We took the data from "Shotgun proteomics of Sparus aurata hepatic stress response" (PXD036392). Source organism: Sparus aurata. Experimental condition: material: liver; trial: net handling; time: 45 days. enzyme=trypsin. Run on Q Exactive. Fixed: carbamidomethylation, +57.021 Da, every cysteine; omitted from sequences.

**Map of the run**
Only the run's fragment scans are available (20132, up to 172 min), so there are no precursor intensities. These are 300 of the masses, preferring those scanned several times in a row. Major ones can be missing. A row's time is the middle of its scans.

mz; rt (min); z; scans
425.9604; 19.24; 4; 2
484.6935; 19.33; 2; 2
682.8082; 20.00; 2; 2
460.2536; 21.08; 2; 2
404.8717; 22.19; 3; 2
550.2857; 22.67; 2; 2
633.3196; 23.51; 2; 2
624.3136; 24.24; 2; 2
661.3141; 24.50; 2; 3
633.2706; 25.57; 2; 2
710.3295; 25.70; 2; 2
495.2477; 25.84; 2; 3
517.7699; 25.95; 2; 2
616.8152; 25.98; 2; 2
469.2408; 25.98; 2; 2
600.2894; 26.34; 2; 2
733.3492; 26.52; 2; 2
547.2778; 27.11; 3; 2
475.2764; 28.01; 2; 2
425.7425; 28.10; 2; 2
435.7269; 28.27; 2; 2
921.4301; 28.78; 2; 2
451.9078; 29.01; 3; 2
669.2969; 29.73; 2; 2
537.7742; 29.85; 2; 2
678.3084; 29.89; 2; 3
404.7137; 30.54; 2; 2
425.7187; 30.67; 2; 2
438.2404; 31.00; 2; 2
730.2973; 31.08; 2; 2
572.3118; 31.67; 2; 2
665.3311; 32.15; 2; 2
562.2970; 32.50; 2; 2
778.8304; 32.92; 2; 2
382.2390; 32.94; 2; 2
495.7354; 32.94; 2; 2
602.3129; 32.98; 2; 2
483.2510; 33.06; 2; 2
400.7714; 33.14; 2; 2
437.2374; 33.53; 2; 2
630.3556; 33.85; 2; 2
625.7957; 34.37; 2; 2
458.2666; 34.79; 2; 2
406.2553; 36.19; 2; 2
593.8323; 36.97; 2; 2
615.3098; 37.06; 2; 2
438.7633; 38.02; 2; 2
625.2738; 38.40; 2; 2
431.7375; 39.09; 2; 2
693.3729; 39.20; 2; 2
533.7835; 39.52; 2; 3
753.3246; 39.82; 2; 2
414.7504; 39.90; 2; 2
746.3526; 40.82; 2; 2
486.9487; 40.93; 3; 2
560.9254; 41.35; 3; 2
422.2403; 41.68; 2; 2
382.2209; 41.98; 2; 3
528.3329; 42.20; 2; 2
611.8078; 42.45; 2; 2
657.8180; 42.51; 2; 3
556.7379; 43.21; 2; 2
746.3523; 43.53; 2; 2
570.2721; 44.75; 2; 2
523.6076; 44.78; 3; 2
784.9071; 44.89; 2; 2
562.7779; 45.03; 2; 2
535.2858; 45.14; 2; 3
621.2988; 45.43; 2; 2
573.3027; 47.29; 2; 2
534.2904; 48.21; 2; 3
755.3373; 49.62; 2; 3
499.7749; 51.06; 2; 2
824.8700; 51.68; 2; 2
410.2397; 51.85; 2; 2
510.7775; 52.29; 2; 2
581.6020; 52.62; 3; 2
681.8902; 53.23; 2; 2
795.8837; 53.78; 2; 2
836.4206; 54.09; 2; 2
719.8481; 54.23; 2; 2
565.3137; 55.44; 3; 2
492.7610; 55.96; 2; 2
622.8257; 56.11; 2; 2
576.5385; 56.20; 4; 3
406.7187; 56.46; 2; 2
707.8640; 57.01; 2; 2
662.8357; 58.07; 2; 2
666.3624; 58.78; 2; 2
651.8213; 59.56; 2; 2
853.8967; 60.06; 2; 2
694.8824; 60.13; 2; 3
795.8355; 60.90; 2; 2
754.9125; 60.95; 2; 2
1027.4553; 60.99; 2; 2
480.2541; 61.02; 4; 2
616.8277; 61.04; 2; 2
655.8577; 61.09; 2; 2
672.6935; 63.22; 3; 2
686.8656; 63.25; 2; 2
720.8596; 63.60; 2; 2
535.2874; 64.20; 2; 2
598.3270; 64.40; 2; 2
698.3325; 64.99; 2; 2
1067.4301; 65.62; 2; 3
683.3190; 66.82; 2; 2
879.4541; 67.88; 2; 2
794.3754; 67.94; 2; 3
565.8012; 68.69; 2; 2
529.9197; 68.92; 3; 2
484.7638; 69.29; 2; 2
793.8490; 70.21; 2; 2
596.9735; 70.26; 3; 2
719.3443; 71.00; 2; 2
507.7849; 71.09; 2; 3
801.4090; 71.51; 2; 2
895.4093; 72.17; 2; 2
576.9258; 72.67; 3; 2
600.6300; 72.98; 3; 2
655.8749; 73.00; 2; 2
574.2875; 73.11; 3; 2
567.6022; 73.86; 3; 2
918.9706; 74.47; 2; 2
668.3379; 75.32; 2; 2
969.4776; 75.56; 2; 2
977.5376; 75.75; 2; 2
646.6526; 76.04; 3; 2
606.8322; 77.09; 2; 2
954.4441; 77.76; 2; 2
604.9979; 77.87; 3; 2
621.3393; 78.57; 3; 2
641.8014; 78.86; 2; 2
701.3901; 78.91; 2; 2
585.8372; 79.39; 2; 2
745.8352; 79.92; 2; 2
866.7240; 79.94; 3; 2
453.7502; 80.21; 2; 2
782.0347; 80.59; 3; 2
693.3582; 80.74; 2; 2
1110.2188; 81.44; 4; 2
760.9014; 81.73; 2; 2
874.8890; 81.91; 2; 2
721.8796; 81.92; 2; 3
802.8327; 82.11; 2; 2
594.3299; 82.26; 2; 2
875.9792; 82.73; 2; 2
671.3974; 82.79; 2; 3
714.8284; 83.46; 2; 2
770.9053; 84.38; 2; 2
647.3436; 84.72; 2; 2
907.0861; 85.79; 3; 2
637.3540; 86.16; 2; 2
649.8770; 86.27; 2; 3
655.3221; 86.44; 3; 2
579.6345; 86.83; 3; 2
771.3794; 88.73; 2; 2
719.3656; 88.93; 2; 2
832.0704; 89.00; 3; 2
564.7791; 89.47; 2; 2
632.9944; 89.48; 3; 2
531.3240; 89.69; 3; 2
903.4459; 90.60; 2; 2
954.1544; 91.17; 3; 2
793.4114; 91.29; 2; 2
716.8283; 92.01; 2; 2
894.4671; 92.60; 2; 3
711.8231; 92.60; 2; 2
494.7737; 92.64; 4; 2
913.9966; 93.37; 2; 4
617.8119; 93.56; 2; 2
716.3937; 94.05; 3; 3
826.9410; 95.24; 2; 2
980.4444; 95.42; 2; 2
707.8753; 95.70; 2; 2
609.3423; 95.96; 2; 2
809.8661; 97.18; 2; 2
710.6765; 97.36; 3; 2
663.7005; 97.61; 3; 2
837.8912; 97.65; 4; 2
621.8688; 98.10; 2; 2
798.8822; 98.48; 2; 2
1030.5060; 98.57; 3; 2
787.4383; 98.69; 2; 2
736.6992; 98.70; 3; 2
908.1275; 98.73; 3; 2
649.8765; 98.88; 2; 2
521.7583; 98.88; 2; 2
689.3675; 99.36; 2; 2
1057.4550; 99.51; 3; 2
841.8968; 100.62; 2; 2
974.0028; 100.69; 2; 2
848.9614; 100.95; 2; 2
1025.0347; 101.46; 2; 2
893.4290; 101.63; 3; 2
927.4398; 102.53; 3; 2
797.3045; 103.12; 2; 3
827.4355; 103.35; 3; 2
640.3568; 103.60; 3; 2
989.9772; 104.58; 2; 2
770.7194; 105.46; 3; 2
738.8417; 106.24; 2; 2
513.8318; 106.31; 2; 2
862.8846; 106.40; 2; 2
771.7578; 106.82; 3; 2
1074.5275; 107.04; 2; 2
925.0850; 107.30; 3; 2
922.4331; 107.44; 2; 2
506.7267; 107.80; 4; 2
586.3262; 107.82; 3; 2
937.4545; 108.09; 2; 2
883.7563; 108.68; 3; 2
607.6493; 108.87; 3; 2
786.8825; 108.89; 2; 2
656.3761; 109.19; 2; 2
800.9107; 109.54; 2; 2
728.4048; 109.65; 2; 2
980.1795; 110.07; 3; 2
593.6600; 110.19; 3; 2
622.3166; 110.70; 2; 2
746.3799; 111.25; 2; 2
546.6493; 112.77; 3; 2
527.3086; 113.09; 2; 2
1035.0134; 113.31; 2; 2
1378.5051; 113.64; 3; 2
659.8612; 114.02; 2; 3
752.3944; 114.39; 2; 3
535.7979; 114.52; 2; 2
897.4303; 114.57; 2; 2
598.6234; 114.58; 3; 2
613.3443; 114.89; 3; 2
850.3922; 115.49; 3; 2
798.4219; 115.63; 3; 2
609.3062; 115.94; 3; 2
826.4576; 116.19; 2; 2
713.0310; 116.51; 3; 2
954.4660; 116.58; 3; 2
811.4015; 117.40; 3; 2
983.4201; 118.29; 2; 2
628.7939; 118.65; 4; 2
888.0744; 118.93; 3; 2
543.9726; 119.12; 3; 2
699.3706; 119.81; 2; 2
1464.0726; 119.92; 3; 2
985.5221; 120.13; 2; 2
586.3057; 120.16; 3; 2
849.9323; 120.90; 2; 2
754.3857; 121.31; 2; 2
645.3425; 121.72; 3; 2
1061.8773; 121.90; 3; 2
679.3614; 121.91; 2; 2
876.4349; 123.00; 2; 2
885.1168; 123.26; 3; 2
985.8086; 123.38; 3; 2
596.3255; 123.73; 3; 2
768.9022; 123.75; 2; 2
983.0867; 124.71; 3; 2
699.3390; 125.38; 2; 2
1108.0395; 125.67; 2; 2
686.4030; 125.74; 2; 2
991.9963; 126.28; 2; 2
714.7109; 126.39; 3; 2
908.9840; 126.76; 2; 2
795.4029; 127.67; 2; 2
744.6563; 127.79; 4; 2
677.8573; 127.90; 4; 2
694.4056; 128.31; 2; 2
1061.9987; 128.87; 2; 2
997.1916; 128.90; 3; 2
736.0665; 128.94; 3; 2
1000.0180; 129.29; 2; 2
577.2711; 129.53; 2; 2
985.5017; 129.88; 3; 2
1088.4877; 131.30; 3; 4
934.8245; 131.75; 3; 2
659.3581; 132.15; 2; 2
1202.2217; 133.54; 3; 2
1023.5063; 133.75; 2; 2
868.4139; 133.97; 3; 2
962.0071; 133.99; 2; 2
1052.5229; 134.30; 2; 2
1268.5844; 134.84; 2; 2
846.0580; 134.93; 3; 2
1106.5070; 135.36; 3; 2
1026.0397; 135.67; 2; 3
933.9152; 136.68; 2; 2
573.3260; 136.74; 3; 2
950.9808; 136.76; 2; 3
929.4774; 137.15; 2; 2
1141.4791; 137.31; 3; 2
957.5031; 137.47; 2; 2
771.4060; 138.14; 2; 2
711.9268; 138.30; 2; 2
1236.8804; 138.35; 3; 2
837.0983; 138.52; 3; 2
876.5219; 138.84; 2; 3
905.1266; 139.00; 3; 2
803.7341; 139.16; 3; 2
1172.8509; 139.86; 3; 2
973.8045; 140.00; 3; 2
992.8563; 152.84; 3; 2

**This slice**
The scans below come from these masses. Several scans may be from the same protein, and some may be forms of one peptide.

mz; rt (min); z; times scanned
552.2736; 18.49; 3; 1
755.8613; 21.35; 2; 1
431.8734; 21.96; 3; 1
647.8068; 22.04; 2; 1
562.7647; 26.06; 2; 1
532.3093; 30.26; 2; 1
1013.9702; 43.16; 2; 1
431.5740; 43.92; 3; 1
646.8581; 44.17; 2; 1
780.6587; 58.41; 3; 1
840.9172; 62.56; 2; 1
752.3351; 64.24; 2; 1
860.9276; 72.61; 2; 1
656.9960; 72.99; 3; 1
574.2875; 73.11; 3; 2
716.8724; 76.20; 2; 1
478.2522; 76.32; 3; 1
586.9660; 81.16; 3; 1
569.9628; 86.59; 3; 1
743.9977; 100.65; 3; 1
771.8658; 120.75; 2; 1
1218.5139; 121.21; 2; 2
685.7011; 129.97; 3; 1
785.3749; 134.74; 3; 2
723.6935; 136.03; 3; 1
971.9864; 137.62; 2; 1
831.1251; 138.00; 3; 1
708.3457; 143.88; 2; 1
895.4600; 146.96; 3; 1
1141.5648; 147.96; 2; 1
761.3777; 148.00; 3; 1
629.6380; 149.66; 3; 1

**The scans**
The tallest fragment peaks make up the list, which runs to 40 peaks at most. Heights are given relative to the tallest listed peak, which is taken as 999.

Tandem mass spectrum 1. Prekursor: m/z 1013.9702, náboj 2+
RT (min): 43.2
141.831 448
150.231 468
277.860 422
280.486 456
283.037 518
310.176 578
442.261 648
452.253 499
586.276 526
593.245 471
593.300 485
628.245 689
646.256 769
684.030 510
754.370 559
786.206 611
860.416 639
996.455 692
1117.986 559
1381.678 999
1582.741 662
Fragment ions:
y2	310.176
y4	452.253
y7	754.370
y13	1381.678
y16	1582.741
y17^2+	860.416
b7	646.256
b7-H2O	628.245
Putative IDs:
* GSYHGGSPQTMGLTSNAAYK, 90%
Protein: Alanine--glyoxylate aminotransferase 2, mitochondrial (AGXT2, A0A671W0F8)

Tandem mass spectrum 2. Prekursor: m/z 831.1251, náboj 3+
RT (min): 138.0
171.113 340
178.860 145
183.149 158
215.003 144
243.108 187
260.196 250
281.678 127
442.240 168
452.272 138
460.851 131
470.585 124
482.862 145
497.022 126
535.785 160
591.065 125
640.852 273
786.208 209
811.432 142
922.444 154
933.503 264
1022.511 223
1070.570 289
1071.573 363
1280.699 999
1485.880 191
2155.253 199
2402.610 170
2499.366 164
Fragment ions:
y2	260.196
y8	933.503
y9	1070.570
y9^2+	535.785
y11	1280.699
y11^2+	640.852
b9	811.432
a2	171.113
internal NGA	243.108
y9 isotope	1071.573
Putative IDs:
* TPIGSLNGALSTVPLHDLCSVVIK, 60%
* other, 40%
Protein: Acetyl-CoA acetyltransferase 2 (ACAT2, A0A671V261), if the peptide is right

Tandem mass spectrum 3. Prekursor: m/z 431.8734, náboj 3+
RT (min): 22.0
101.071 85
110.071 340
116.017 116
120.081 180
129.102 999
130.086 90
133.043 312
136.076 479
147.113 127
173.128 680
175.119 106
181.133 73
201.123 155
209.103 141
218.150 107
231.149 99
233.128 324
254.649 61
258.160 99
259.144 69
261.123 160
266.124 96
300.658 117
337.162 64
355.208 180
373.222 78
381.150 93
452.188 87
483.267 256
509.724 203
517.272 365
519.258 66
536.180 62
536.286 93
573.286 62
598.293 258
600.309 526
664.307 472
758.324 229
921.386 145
Fragment ions:
y1	147.113
y2	218.150
y3	355.208
y5	483.267
y6	598.293
y7	758.324
y8	921.386
y9^2+	509.724
b3	373.222
b4	536.286
y1-H2O	129.102
y1-NH3	130.086
y2-NH3	201.123
y8-H2O^2+	452.188
b2-H2O	258.160
b2-NH3	259.144
b4-NH3	519.258
internal GAH	266.124
internal GAHA	337.162
internal DGAH	381.150
internal PYCD	536.180
imm H	110.071
imm F	120.081
imm C(cam)	133.043
imm Y	136.076
Putative IDs:
* KFPYCDGAHAK, 99%
Protein: Zgc:110843 (CISD1, A0A671YGE4)

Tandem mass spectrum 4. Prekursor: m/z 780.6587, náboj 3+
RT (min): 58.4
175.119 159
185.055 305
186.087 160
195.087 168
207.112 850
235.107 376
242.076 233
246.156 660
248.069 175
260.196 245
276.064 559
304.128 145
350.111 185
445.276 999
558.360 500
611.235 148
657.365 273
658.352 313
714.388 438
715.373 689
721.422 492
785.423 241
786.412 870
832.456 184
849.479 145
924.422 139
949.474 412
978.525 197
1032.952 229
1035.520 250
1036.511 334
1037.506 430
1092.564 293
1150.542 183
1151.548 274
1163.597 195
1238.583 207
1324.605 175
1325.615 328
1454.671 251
Fragment ions:
y2	260.196
y4	445.276
y5	558.360
y6	721.422
y7	849.479
y8	978.525
y9	1092.564
y10	1163.597
y12	1454.671
y16^2+	924.422
y18^2+	1032.952
b2	276.064
y7-NH3	832.456
a2	248.069
Putative IDs:
* DCGCAQGHCMANEQYIGQLK, 99%
Protein: Alanine--glyoxylate aminotransferase 2, mitochondrial (AGXT2, A0A671W0F8)

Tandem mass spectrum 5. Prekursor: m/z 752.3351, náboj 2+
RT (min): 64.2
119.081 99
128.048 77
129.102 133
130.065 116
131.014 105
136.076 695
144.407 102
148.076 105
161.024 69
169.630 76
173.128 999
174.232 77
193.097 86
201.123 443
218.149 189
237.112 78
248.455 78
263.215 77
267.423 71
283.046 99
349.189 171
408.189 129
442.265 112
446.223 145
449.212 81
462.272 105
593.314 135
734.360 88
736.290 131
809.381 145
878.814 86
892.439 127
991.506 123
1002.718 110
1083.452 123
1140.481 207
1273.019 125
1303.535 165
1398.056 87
Fragment ions:
y2	218.149
y3	349.189
y4	462.272
y5	593.314
y7	809.381
y10	1083.452
y11	1140.481
y12	1303.535
b2	201.123
y1-H2O	129.102
a2	173.128
imm Y	136.076
Putative IDs:
* TVYGGGCSEMLMAK, 99%
Protein: T-complex protein 1 subunit beta (CCT2, A0A671W8P1)

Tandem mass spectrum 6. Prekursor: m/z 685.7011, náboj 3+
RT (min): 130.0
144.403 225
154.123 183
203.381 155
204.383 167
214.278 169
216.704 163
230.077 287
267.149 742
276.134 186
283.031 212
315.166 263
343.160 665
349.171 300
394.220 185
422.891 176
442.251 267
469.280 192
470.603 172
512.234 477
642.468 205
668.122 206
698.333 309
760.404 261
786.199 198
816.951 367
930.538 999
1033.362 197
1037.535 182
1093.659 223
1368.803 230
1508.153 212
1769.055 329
Fragment ions:
y3	349.171
y4	512.234
y6	698.333
y13^2+	760.404
y14^2+	816.951
a2	267.149
Putative IDs:
* FFQLLDRVPQISVYSDK, 90%
Protein: Bile salt export pump (ABCB11, A0A671Y7U9)

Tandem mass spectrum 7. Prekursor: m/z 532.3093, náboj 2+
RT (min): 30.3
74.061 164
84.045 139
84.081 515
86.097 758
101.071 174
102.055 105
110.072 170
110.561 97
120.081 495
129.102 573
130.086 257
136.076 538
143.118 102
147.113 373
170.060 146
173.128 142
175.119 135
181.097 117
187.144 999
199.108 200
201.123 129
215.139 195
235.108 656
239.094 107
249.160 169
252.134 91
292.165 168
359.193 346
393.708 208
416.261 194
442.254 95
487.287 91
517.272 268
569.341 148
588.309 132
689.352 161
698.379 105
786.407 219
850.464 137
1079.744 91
Fragment ions: none
Putative IDs: unknown

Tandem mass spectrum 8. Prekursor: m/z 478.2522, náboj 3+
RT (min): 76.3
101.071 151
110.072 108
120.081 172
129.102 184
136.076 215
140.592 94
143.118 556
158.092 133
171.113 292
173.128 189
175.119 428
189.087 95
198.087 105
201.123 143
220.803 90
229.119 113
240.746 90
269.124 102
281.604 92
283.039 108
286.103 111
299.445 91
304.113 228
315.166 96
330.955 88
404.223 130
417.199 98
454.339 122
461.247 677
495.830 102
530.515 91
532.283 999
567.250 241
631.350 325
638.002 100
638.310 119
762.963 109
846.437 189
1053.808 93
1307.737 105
Fragment ions:
y1	175.119
y4	404.223
y5	461.247
y6	532.283
y7	631.350
y9	846.437
b2	171.113
y1-NH3	158.092
a2	143.118
internal LS-CO	173.128
internal TS	189.087
internal LS	201.123
internal DL	229.119
internal TSD-H2O	286.103
internal TSD	304.113
internal SQV	315.166
internal LTSD	417.199
imm Q	101.071
Putative IDs:
* GLTSDLSQVAGSAAR, 99%
Protein: Eukaryotic translation initiation factor 3 subunit F (EIF3F, A0A671UPF0)

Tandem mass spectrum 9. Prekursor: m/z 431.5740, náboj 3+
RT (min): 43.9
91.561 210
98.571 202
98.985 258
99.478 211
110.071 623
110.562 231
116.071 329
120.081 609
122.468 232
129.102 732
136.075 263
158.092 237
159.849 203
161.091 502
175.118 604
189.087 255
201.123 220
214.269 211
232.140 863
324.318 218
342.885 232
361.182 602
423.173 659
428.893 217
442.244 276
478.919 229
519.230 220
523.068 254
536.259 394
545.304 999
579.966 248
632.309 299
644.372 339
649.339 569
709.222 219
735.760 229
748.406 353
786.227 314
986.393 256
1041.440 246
Fragment ions:
y1	175.118
y2	232.140
y3	361.182
y5	545.304
y6	644.372
b4	423.173
b5	536.259
b6	649.339
b7	748.406
y1-NH3	158.092
b5-NH3	519.230
b6-NH3	632.309
imm H	110.071
Putative IDs:
* NGNHIIVLAEGR, 99%
Protein: adenosylhomocysteinase (AHCY, A0A671UQ44)

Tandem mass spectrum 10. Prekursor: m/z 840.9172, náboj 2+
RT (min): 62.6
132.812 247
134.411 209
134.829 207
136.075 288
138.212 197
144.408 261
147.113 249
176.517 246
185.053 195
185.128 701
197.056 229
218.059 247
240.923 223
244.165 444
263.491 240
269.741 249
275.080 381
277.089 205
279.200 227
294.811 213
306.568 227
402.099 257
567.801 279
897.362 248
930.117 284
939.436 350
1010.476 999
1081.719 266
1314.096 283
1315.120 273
Fragment ions:
y1	147.113
y2	244.165
y8	939.436
y9	1010.476
b2	185.128
internal CGG	275.080
imm Y	136.075
Putative IDs:
* IAVCGGIATYNDTTPK, 90%
Protein: Prostaglandin reductase 1 (PTGR1, A0A671UGX6)

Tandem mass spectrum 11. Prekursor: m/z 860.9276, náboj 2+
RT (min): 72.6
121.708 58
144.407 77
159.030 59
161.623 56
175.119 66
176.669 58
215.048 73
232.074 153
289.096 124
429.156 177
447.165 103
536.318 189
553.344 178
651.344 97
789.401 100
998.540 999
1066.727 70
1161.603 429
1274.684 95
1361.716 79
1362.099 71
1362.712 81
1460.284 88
Fragment ions:
y1	175.119
y4	536.318
y5	651.344
y8	998.540
y9	1161.603
y10	1274.684
y11	1361.716
b2	232.074
b4	447.165
b4-H2O	429.156
internal CQ	289.096
y11 isotope	1362.712
Putative IDs:
* ACQSIYPLHDVYVR, 99%
Protein: Small ribosomal subunit protein eS1 (RPS3A, A0A671TUS6)

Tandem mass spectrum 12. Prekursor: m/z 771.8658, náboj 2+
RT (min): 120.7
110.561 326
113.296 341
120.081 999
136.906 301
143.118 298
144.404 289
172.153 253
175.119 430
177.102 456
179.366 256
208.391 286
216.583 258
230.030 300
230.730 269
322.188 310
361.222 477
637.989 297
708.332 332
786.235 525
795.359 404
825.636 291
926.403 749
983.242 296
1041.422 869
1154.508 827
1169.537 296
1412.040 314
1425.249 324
Fragment ions:
y1	175.119
y2	322.188
y5	708.332
y6	795.359
y7	926.403
y8	1041.422
y9	1154.508
imm F	120.081
Putative IDs:
* LAGFLDMSEQEFR, 99%
Protein: Eukaryotic translation initiation factor 3 subunit L (EIF3L, A0A671XI04)

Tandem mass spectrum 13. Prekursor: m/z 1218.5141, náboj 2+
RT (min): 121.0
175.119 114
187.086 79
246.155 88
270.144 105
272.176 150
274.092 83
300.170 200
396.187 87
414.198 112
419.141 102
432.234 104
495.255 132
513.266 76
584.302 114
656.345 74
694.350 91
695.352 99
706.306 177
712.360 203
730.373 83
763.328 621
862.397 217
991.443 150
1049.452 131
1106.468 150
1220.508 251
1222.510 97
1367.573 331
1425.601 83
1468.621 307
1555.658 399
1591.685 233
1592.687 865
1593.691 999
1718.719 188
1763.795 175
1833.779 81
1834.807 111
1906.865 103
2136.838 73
Fragment ions:
y1	175.119
y2	246.155
y3	432.234
y6	706.306
y7	763.328
y8	862.397
y9	991.443
y10	1106.468
y11	1220.508
y12	1367.573
y13	1468.621
y14	1555.658
y15	1718.719
y19	2136.838
b2	300.170
a2	272.176
internal SSED	419.141
Putative IDs:
* LWSSEDYSTFNDEVGGGCWAR, 99%
Protein: Galactocerebrosidase (GALC, A0A671XEL4)

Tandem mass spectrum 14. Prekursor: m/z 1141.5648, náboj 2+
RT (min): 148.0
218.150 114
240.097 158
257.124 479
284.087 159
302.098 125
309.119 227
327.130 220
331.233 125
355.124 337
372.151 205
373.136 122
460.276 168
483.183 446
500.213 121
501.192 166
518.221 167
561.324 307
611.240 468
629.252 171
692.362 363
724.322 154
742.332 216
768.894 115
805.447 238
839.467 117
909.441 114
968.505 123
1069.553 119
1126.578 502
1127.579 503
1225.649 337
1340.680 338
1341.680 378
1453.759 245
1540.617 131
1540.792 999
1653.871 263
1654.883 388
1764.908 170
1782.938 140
Fragment ions:
y2	218.150
y3	331.233
y4	460.276
y5	561.324
y6	692.362
y7	805.447
y8	968.505
y9	1069.553
y10	1126.578
y11	1225.649
y12	1340.680
y13	1453.759
y14	1540.792
y15	1653.871
b3	302.098
b4	373.136
b5	501.192
b6	629.252
b7	742.332
y16-NH3	1764.908
b3-H2O	284.087
b4-H2O	355.124
b5-H2O	483.183
b6-H2O	611.240
b7-H2O	724.322
internal QQ	257.124
internal DGAQ	372.151
y10 isotope	1127.579
y12 isotope	1341.680
y15 isotope	1654.883
Putative IDs:
* EDGAQQISLDVGTYLMTELAK, 99%
Protein: Alanine--glyoxylate aminotransferase 2, mitochondrial (AGXT2, A0A671W0F8)

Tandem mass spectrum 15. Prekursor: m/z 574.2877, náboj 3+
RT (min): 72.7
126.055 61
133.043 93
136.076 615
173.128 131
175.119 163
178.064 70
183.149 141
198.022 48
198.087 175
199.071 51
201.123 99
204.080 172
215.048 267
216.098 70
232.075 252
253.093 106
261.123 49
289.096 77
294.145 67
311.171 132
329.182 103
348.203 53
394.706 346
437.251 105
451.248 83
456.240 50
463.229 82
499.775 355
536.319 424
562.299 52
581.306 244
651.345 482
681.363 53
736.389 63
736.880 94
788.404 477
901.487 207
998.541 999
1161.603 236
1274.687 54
Same neutral mass as scan 11, at another charge and at about the same time. Recurring here: scan 11's b2, y1, y4, y5, y8, y9 and y10.
Fragment ions:
y1	175.119
y3	437.251
y4	536.319
y5	651.345
y6	788.404
y6^2+	394.706
y7	901.487
y7^2+	451.248
y8	998.541
y8^2+	499.775
y9	1161.603
y9^2+	581.306
y10	1274.687
y11^2+	681.363
b2	232.075
y12-H2O^2+	736.389
y12-NH3^2+	736.880
a2	204.080
internal SI-CO	173.128
internal QS-H2O	198.087
internal SI	201.123
internal QS	216.098
internal HD	253.093
internal YP	261.123
internal CQ	289.096
internal QSI-H2O	311.171
internal QSI	329.182
internal PLH	348.203
internal PLHD	463.229
internal PLHDV	562.299
imm C(cam)	133.043
imm Y	136.076
Putative IDs:
* ACQSIYPLHDVYVR, 99%
Protein: Small ribosomal subunit protein eS1 (RPS3A, A0A671TUS6)

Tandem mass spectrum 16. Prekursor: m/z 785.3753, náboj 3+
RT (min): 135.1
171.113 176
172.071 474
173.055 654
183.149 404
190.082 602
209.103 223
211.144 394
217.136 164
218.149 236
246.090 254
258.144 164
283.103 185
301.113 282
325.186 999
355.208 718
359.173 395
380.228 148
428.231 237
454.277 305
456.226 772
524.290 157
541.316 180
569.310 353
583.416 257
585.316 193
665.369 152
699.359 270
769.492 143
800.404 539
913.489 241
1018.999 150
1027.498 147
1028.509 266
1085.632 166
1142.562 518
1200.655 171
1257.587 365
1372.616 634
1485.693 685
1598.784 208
Fragment ions:
y2	218.149
y3	355.208
y4	454.277
y5	585.316
y6	699.359
y7	800.404
y8	913.489
y9	1028.509
y11	1142.562
y12	1257.587
y13	1372.616
y14	1485.693
y15	1598.784
y19^2+	1027.498
b2	173.055
b3	301.113
y19-NH3^2+	1018.999
b3-H2O	283.103
internal PL-CO	183.149
internal HA	209.103
internal PL	211.144
internal NM	246.090
internal PLN	325.186
internal LNM	359.173
internal PLNM	456.226
internal PLNMI	569.310
Putative IDs:
* DGQPLNMILDDGGDLTNMVHAK, 99%
Protein: adenosylhomocysteinase (AHCY, A0A671UQ44)

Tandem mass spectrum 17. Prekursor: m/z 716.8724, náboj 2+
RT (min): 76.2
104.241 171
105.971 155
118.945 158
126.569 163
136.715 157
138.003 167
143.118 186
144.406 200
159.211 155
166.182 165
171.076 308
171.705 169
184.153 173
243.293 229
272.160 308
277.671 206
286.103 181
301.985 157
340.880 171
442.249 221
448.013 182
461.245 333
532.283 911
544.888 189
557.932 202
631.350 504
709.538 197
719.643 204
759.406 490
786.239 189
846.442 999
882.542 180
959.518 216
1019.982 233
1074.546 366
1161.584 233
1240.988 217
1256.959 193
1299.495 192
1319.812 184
The same neutral mass as scan 8, in a different charge state and at about the same time. Recurring here: that scan's y5, y6, y7 and y9.
Fragment ions:
y5	461.245
y6	532.283
y7	631.350
y8	759.406
y9	846.442
y10	959.518
y11	1074.546
y12	1161.584
b3	272.160
a2	143.118
Putative IDs:
* GLTSDLSQVAGSAAR, 99%
Protein: Eukaryotic translation initiation factor 3 subunit F (EIF3F, A0A671UPF0)

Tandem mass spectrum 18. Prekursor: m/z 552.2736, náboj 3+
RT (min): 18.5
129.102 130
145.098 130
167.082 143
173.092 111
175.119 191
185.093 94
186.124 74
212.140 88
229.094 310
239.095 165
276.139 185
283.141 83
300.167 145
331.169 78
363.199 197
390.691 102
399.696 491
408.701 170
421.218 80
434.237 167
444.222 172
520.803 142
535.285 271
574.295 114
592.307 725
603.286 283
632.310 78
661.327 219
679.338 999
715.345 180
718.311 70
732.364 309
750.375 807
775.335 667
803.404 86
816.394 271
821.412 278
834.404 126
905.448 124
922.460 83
Fragment ions:
y1	175.119
y3	363.199
y4	434.237
y5	535.285
y6	592.307
y7	679.338
y8	750.375
y9	821.412
y10	922.460
b2	276.139
b6	632.310
b8	834.404
b9	905.448
y6-H2O	574.295
y7-H2O	661.327
y7-H2O^2+	331.169
y8-H2O	732.364
y9-H2O	803.404
b2-CH4SO	212.140
b7-H2O	715.345
b8-H2O	816.394
b8-H2O^2+	408.701
internal TA-CO	145.098
internal TA	173.092
Putative IDs:
* KM[+15.9949]PASTTTAASGTATSR, 99%
Protein: Eukaryotic translation initiation factor 3 subunit L (EIF3L, A0A671XI04)

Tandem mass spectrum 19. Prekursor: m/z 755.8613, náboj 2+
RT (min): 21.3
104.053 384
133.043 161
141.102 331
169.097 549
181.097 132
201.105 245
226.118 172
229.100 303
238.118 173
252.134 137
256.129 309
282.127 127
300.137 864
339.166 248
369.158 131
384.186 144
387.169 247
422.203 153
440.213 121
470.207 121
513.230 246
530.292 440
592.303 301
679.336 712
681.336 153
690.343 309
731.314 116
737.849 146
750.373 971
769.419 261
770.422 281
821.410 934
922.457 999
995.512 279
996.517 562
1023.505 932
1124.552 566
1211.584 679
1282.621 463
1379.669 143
Against scan 18, this peptide measures about 144.09 Da lighter. Shared peaks include that scan's y6, y7, y8, y9 and y10.
Fragment ions:
y6	592.303
y7	679.336
y8	750.373
y9	821.410
y10	922.457
y11	1023.505
y12	1124.552
y13	1211.584
y14	1282.621
y15	1379.669
y15^2+	690.343
b2	229.100
b3	300.137
b4	387.169
y15-H2O^2+	681.336
b3-H2O	282.127
b4-H2O	369.158
b5-H2O	470.207
a2	201.105
internal PA-CO	141.102
internal PA	169.097
internal PAS-H2O	238.118
internal PAS	256.129
imm M	104.053
Putative IDs:
* MPASTTTAASGTATSR, 99%
Protein: Eukaryotic translation initiation factor 3 subunit L (EIF3L, A0A671XI04)

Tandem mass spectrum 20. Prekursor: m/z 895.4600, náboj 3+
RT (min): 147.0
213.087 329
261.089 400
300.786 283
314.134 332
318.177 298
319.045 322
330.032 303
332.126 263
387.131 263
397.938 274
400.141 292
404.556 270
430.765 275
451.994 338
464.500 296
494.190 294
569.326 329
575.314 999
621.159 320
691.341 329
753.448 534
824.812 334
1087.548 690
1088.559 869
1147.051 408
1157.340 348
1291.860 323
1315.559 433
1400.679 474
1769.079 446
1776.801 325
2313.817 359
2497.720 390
Fragment ions:
y3	318.177
y6	575.314
y11	1087.548
y14	1400.679
b6	569.326
b8	753.448
internal PDT	314.134
internal MEA	332.126
y11 isotope	1088.559
Putative IDs:
* LGVEAVIALMEASPDTPACAIGLSGNK, 60%
* other, 40%
Protein: ATP-dependent 6-phosphofructokinase (PFKL, A0A671Z490), if the peptide is right

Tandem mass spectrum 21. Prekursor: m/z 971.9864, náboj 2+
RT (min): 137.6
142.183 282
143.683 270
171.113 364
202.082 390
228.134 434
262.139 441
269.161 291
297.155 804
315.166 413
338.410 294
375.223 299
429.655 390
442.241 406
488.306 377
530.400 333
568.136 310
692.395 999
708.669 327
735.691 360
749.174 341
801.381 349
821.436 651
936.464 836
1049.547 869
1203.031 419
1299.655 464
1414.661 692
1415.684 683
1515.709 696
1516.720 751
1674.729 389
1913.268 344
Fragment ions:
y2	262.139
y3	375.223
y4	488.306
y6	692.395
y7	821.436
y8	936.464
y9	1049.547
y11	1299.655
y12	1414.661
y13	1515.709
b2	171.113
b3	228.134
b4	315.166
b4-H2O	297.155
internal GGS	202.082
y13 isotope	1516.720
Putative IDs:
* LGGSLTDSYLDEGFLLDK, 99%
Protein: T-complex protein 1 subunit beta (CCT2, A0A671W8P1)

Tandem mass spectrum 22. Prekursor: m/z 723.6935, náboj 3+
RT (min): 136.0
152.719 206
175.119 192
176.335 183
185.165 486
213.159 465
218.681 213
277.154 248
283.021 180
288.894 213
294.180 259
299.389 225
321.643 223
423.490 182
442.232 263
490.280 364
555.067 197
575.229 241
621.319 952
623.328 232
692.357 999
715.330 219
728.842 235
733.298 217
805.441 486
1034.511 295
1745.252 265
Fragment ions:
y1	175.119
y4	490.280
y5	621.319
y6	692.357
y7	805.441
y9	1034.511
b2	213.159
a2	185.165
internal IY	277.154
Putative IDs:
* VIYLTNSGSEANDLAMLMAR, 90%
Protein: Alanine--glyoxylate aminotransferase 2, mitochondrial (AGXT2, A0A671W0F8)

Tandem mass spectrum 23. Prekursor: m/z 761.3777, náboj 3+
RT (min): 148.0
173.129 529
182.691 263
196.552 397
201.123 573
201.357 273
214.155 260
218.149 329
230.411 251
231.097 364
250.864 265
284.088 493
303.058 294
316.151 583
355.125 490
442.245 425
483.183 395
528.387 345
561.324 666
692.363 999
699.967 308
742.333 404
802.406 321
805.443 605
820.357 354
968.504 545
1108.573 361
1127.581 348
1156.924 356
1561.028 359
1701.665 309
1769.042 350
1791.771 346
The same neutral mass as scan 14, in a different charge state and at about the same time. Shared peaks include that scan's b7, y2, y5, y6, y7 and y8.
Fragment ions:
y2	218.149
y5	561.324
y6	692.363
y7	805.443
y8	968.504
b7	742.333
y2-NH3	201.123
y10-H2O	1108.573
b3-H2O	284.088
b4-H2O	355.125
b5-H2O	483.183
internal TE	231.097
internal SLD	316.151
Putative IDs:
* EDGAQQISLDVGTYLMTELAK, 90%
Protein: Alanine--glyoxylate aminotransferase 2, mitochondrial (AGXT2, A0A671W0F8)

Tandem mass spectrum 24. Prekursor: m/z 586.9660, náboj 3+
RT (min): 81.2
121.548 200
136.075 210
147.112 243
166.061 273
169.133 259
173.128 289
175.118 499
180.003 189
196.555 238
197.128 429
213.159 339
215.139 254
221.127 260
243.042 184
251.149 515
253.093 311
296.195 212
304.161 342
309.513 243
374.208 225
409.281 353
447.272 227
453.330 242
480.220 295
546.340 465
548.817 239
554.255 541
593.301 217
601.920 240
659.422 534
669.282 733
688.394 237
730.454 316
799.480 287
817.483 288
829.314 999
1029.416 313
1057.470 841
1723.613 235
Fragment ions:
y1	175.118
y2	304.161
y4	554.255
y5	669.282
y6	829.314
b2	251.149
b4	447.272
b5	546.340
b6	659.422
b7	730.454
b8	817.483
b8-H2O	799.480
internal PV-CO	169.133
internal PV	197.128
internal VL	213.159
internal PVV	296.195
internal PVVL	409.281
imm Y	136.075
Putative IDs:
* IHPVVLASICDSYER, 99%
Protein: Eukaryotic translation initiation factor 3 subunit F (EIF3F, A0A671UPF0)

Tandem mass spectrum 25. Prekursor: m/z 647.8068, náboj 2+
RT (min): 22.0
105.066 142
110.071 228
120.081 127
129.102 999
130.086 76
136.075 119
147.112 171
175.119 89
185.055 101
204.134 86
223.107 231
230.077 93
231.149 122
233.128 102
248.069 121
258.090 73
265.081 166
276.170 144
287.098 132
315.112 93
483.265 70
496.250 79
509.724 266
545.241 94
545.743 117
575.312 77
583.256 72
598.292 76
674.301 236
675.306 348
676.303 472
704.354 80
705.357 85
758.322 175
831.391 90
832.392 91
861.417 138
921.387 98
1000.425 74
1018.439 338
Fragment ions:
y1	147.112
y5	483.265
y6	598.292
y7	758.322
y8	921.387
y9	1018.439
y9^2+	509.724
y10^2+	583.256
b2	276.170
y1-H2O	129.102
y1-NH3	130.086
y9-H2O	1000.425
imm H	110.071
imm F	120.081
imm Y	136.075
Putative IDs:
* KFPYCDGAHAK with an M+1 precursor, 99%
Protein: Zgc:110843 (CISD1, A0A671YGE4)

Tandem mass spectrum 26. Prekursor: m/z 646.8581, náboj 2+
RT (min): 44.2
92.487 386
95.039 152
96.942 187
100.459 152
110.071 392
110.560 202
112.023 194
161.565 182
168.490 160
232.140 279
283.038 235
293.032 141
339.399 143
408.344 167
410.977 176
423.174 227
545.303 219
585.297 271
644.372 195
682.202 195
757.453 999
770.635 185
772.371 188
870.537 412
The same neutral mass as scan 9, at another charge and at about the same time. The peaks in common include scan 9's b4, y2, y5 and y6.
Fragment ions:
y2	232.140
y5	545.303
y6	644.372
y7	757.453
y8	870.537
b4	423.174
imm H	110.071
Putative IDs:
* NGNHIIVLAEGR, 90%
Protein: adenosylhomocysteinase (AHCY, A0A671UQ44)

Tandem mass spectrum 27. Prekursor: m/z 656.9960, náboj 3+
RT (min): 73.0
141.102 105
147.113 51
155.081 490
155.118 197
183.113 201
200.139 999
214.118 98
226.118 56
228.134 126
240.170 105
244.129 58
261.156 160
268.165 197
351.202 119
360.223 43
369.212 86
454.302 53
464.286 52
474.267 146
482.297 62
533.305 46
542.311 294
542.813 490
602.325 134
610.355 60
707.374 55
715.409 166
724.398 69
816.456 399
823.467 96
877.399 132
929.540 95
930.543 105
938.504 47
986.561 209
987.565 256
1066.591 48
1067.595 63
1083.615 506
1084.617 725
Fragment ions:
y8	877.399
b2	214.118
b11-NH3	938.504
Putative IDs:
* VNVSGGAISLGHPIGMSGCR, 60%
* other, 40%
Protein: Acetyl-CoA acetyltransferase 2 (ACAT2, A0A671V261), if the peptide is right
Probably co-isolated: NIPGITLQNVNK (2+), giving y1 147.113, b2 228.134, y2 261.156, y3 360.223, y4 474.267, y5 602.325, y6 715.409, y7 816.456, y8 929.540, y9 986.561, y10 1083.615

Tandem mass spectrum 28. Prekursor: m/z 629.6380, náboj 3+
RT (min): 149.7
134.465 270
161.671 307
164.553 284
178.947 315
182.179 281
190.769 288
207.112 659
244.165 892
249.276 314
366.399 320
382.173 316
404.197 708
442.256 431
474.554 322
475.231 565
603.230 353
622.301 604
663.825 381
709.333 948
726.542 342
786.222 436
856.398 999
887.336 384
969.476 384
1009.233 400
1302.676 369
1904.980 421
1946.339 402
Fragment ions:
y2	244.165
y3	404.197
y4	475.231
y5	622.301
y6	709.333
y7	856.398
y8	969.476
internal FSF	382.173
Putative IDs:
* GDLQVFEELFSFACPK, 90%
Protein: Eukaryotic translation initiation factor 3 subunit L (EIF3L, A0A671XI04)

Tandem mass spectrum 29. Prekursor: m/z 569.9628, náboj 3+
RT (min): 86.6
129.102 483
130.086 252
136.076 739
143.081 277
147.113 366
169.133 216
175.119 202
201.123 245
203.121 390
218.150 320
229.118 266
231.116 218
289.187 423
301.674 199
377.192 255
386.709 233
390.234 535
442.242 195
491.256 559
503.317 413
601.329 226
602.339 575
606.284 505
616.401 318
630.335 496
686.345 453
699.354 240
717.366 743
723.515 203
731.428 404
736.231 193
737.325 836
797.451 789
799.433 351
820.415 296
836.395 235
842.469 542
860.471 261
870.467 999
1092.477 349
Fragment ions:
y1	147.113
y2	218.150
y3	289.187
y4	390.234
y5	503.317
y6	616.401
y7	731.428
y8	860.471
b3	377.192
b6	630.335
b7	717.366
b10	1092.477
y1-H2O	129.102
y1-NH3	130.086
y2-NH3	201.123
b7-H2O	699.354
a6	602.339
internal AA	143.081
internal DI	229.118
imm Y	136.076
Putative IDs:
* YGRPGVSMEDIITAAK, 99%
Protein: Bile salt export pump (ABCB11, A0A671Y7U9)

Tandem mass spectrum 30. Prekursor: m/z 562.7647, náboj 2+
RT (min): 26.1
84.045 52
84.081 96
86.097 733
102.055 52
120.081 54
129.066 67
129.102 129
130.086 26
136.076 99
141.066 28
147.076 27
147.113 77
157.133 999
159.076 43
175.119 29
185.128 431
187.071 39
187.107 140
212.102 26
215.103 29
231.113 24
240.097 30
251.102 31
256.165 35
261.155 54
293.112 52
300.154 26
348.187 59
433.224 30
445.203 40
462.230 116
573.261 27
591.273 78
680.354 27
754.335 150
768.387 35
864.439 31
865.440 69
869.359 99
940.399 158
Fragment ions:
y1	147.113
y2	261.155
y3	348.187
y4	462.230
y5	591.273
y6	754.335
y7	869.359
y8	940.399
b2	185.128
b3	256.165
y1-H2O	129.102
y1-NH3	130.086
y4-NH3	445.203
y5-H2O	573.261
a2	157.133
internal AD-CO	159.076
internal AD	187.071
internal YE	293.112
internal LAD	300.154
imm E-H2O	84.045
imm K-NH3	84.081
imm L/I	86.097
imm E	102.055
imm Y	136.076
Putative IDs:
* ALADYENSNK, 99%
Protein: Sorting nexin (SNX5, A0A671YVH5)

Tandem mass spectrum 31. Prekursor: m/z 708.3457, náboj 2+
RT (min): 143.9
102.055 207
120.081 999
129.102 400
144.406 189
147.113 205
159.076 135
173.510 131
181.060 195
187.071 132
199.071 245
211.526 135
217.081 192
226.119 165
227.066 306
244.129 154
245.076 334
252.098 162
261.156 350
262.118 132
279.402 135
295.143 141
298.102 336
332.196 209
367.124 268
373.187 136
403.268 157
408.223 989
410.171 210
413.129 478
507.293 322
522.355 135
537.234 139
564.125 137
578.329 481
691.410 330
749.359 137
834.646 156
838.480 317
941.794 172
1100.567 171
Fragment ions:
y1	147.113
y2	261.156
y3	408.223
y4	507.293
y5	578.329
y6	691.410
y7	838.480
y9	1100.567
b2	245.076
y1-H2O	129.102
y2-NH3	244.129
b2-H2O	227.066
b3-H2O	298.102
b4-H2O	413.129
a1	102.055
a2	217.081
internal DA-CO	159.076
internal DA	187.071
internal FN	262.118
internal FF	295.143
internal FLA	332.196
internal DFF	410.171
imm F	120.081
Putative IDs:
* EDADFFLAVFNK, 99%
Protein: Alanine--glyoxylate aminotransferase 2, mitochondrial (AGXT2, A0A671W0F8)

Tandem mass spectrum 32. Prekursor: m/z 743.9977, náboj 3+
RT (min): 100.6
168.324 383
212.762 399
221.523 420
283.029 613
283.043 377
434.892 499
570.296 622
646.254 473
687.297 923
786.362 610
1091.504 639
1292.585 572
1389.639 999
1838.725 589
Fragment ions:
y5	687.297
y6	786.362
y9	1091.504
y11	1292.585
y12	1389.639
Putative IDs:
* FGLTDFCPNSGTFVSCHQR, 90%
Protein: Tetraspanin (CD81, A0A671U7Q3)

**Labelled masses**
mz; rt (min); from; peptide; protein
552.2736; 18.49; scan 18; KM[+15.9949]PASTTTAASGTATSR; EIF3L
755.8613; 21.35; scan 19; MPASTTTAASGTATSR; EIF3L
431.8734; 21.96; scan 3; KFPYCDGAHAK; CISD1
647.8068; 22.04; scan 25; KFPYCDGAHAK with an M+1 precursor; CISD1
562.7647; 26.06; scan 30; ALADYENSNK; SNX5
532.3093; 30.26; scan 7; unlabelled; -
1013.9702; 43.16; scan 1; GSYHGGSPQTMGLTSNAAYK; AGXT2
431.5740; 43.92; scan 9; NGNHIIVLAEGR; AHCY
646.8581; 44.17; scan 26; NGNHIIVLAEGR; AHCY
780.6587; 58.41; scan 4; DCGCAQGHCMANEQYIGQLK; AGXT2
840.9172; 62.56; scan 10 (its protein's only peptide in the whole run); IAVCGGIATYNDTTPK; PTGR1 (rests on one peptide)
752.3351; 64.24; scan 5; TVYGGGCSEMLMAK; CCT2
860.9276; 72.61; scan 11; ACQSIYPLHDVYVR; RPS3A
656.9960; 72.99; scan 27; VNVSGGAISLGHPIGMSGCR (uncertain); ACAT2, if the peptide is right
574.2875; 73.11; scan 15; ACQSIYPLHDVYVR; RPS3A
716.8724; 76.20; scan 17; GLTSDLSQVAGSAAR; EIF3F
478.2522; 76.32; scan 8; GLTSDLSQVAGSAAR; EIF3F
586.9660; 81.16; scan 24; IHPVVLASICDSYER; EIF3F
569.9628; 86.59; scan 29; YGRPGVSMEDIITAAK; ABCB11
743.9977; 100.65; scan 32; FGLTDFCPNSGTFVSCHQR; CD81
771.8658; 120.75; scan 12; LAGFLDMSEQEFR; EIF3L
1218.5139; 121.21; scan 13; LWSSEDYSTFNDEVGGGCWAR; GALC
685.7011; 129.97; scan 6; FFQLLDRVPQISVYSDK; ABCB11
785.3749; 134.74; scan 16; DGQPLNMILDDGGDLTNMVHAK; AHCY
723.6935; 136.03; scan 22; VIYLTNSGSEANDLAMLMAR; AGXT2
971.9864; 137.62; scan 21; LGGSLTDSYLDEGFLLDK; CCT2
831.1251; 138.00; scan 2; TPIGSLNGALSTVPLHDLCSVVIK (uncertain); ACAT2, if the peptide is right
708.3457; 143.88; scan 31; EDADFFLAVFNK; AGXT2
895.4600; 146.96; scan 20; LGVEAVIALMEASPDTPACAIGLSGNK (uncertain); PFKL, if the peptide is right
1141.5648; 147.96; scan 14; EDGAQQISLDVGTYLMTELAK; AGXT2
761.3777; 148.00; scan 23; EDGAQQISLDVGTYLMTELAK; AGXT2
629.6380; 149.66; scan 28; GDLQVFEELFSFACPK; EIF3L

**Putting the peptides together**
- Scans 1, 4, 14, 22, 23 and 31: 5 peptides of Alanine--glyoxylate aminotransferase 2, mitochondrial (AGXT2, A0A671W0F8). These scans cover residues 168-187, 200-219, 256-275, 404-424 and 496-507 of its 516 residues.
- Scans 5 and 21: 2 peptides of T-complex protein 1 subunit beta (CCT2, A0A671W8P1). These scans cover residues 205-222 and 406-419 of its 535 residues.
- Scans 6 and 29: 2 peptides of Bile salt export pump (ABCB11, A0A671Y7U9). These scans cover residues 543-558 and 1083-1099 of its 1353 residues.
- Scans 8, 17 and 24: 2 peptides of Eukaryotic translation initiation factor 3 subunit F (EIF3F, A0A671UPF0). These scans cover residues 18-32 and 188-202 of its 281 residues.
- Scans 9, 16 and 26: 2 peptides of adenosylhomocysteinase (AHCY, A0A671UQ44). These scans cover residues 122-143 and 333-344 of its 433 residues.
- Scans 12, 18, 19 and 28: 4 peptides of Eukaryotic translation initiation factor 3 subunit L (EIF3L, A0A671XI04). These scans cover residues 365-380, 436-448 and 520-536 of its 536 residues.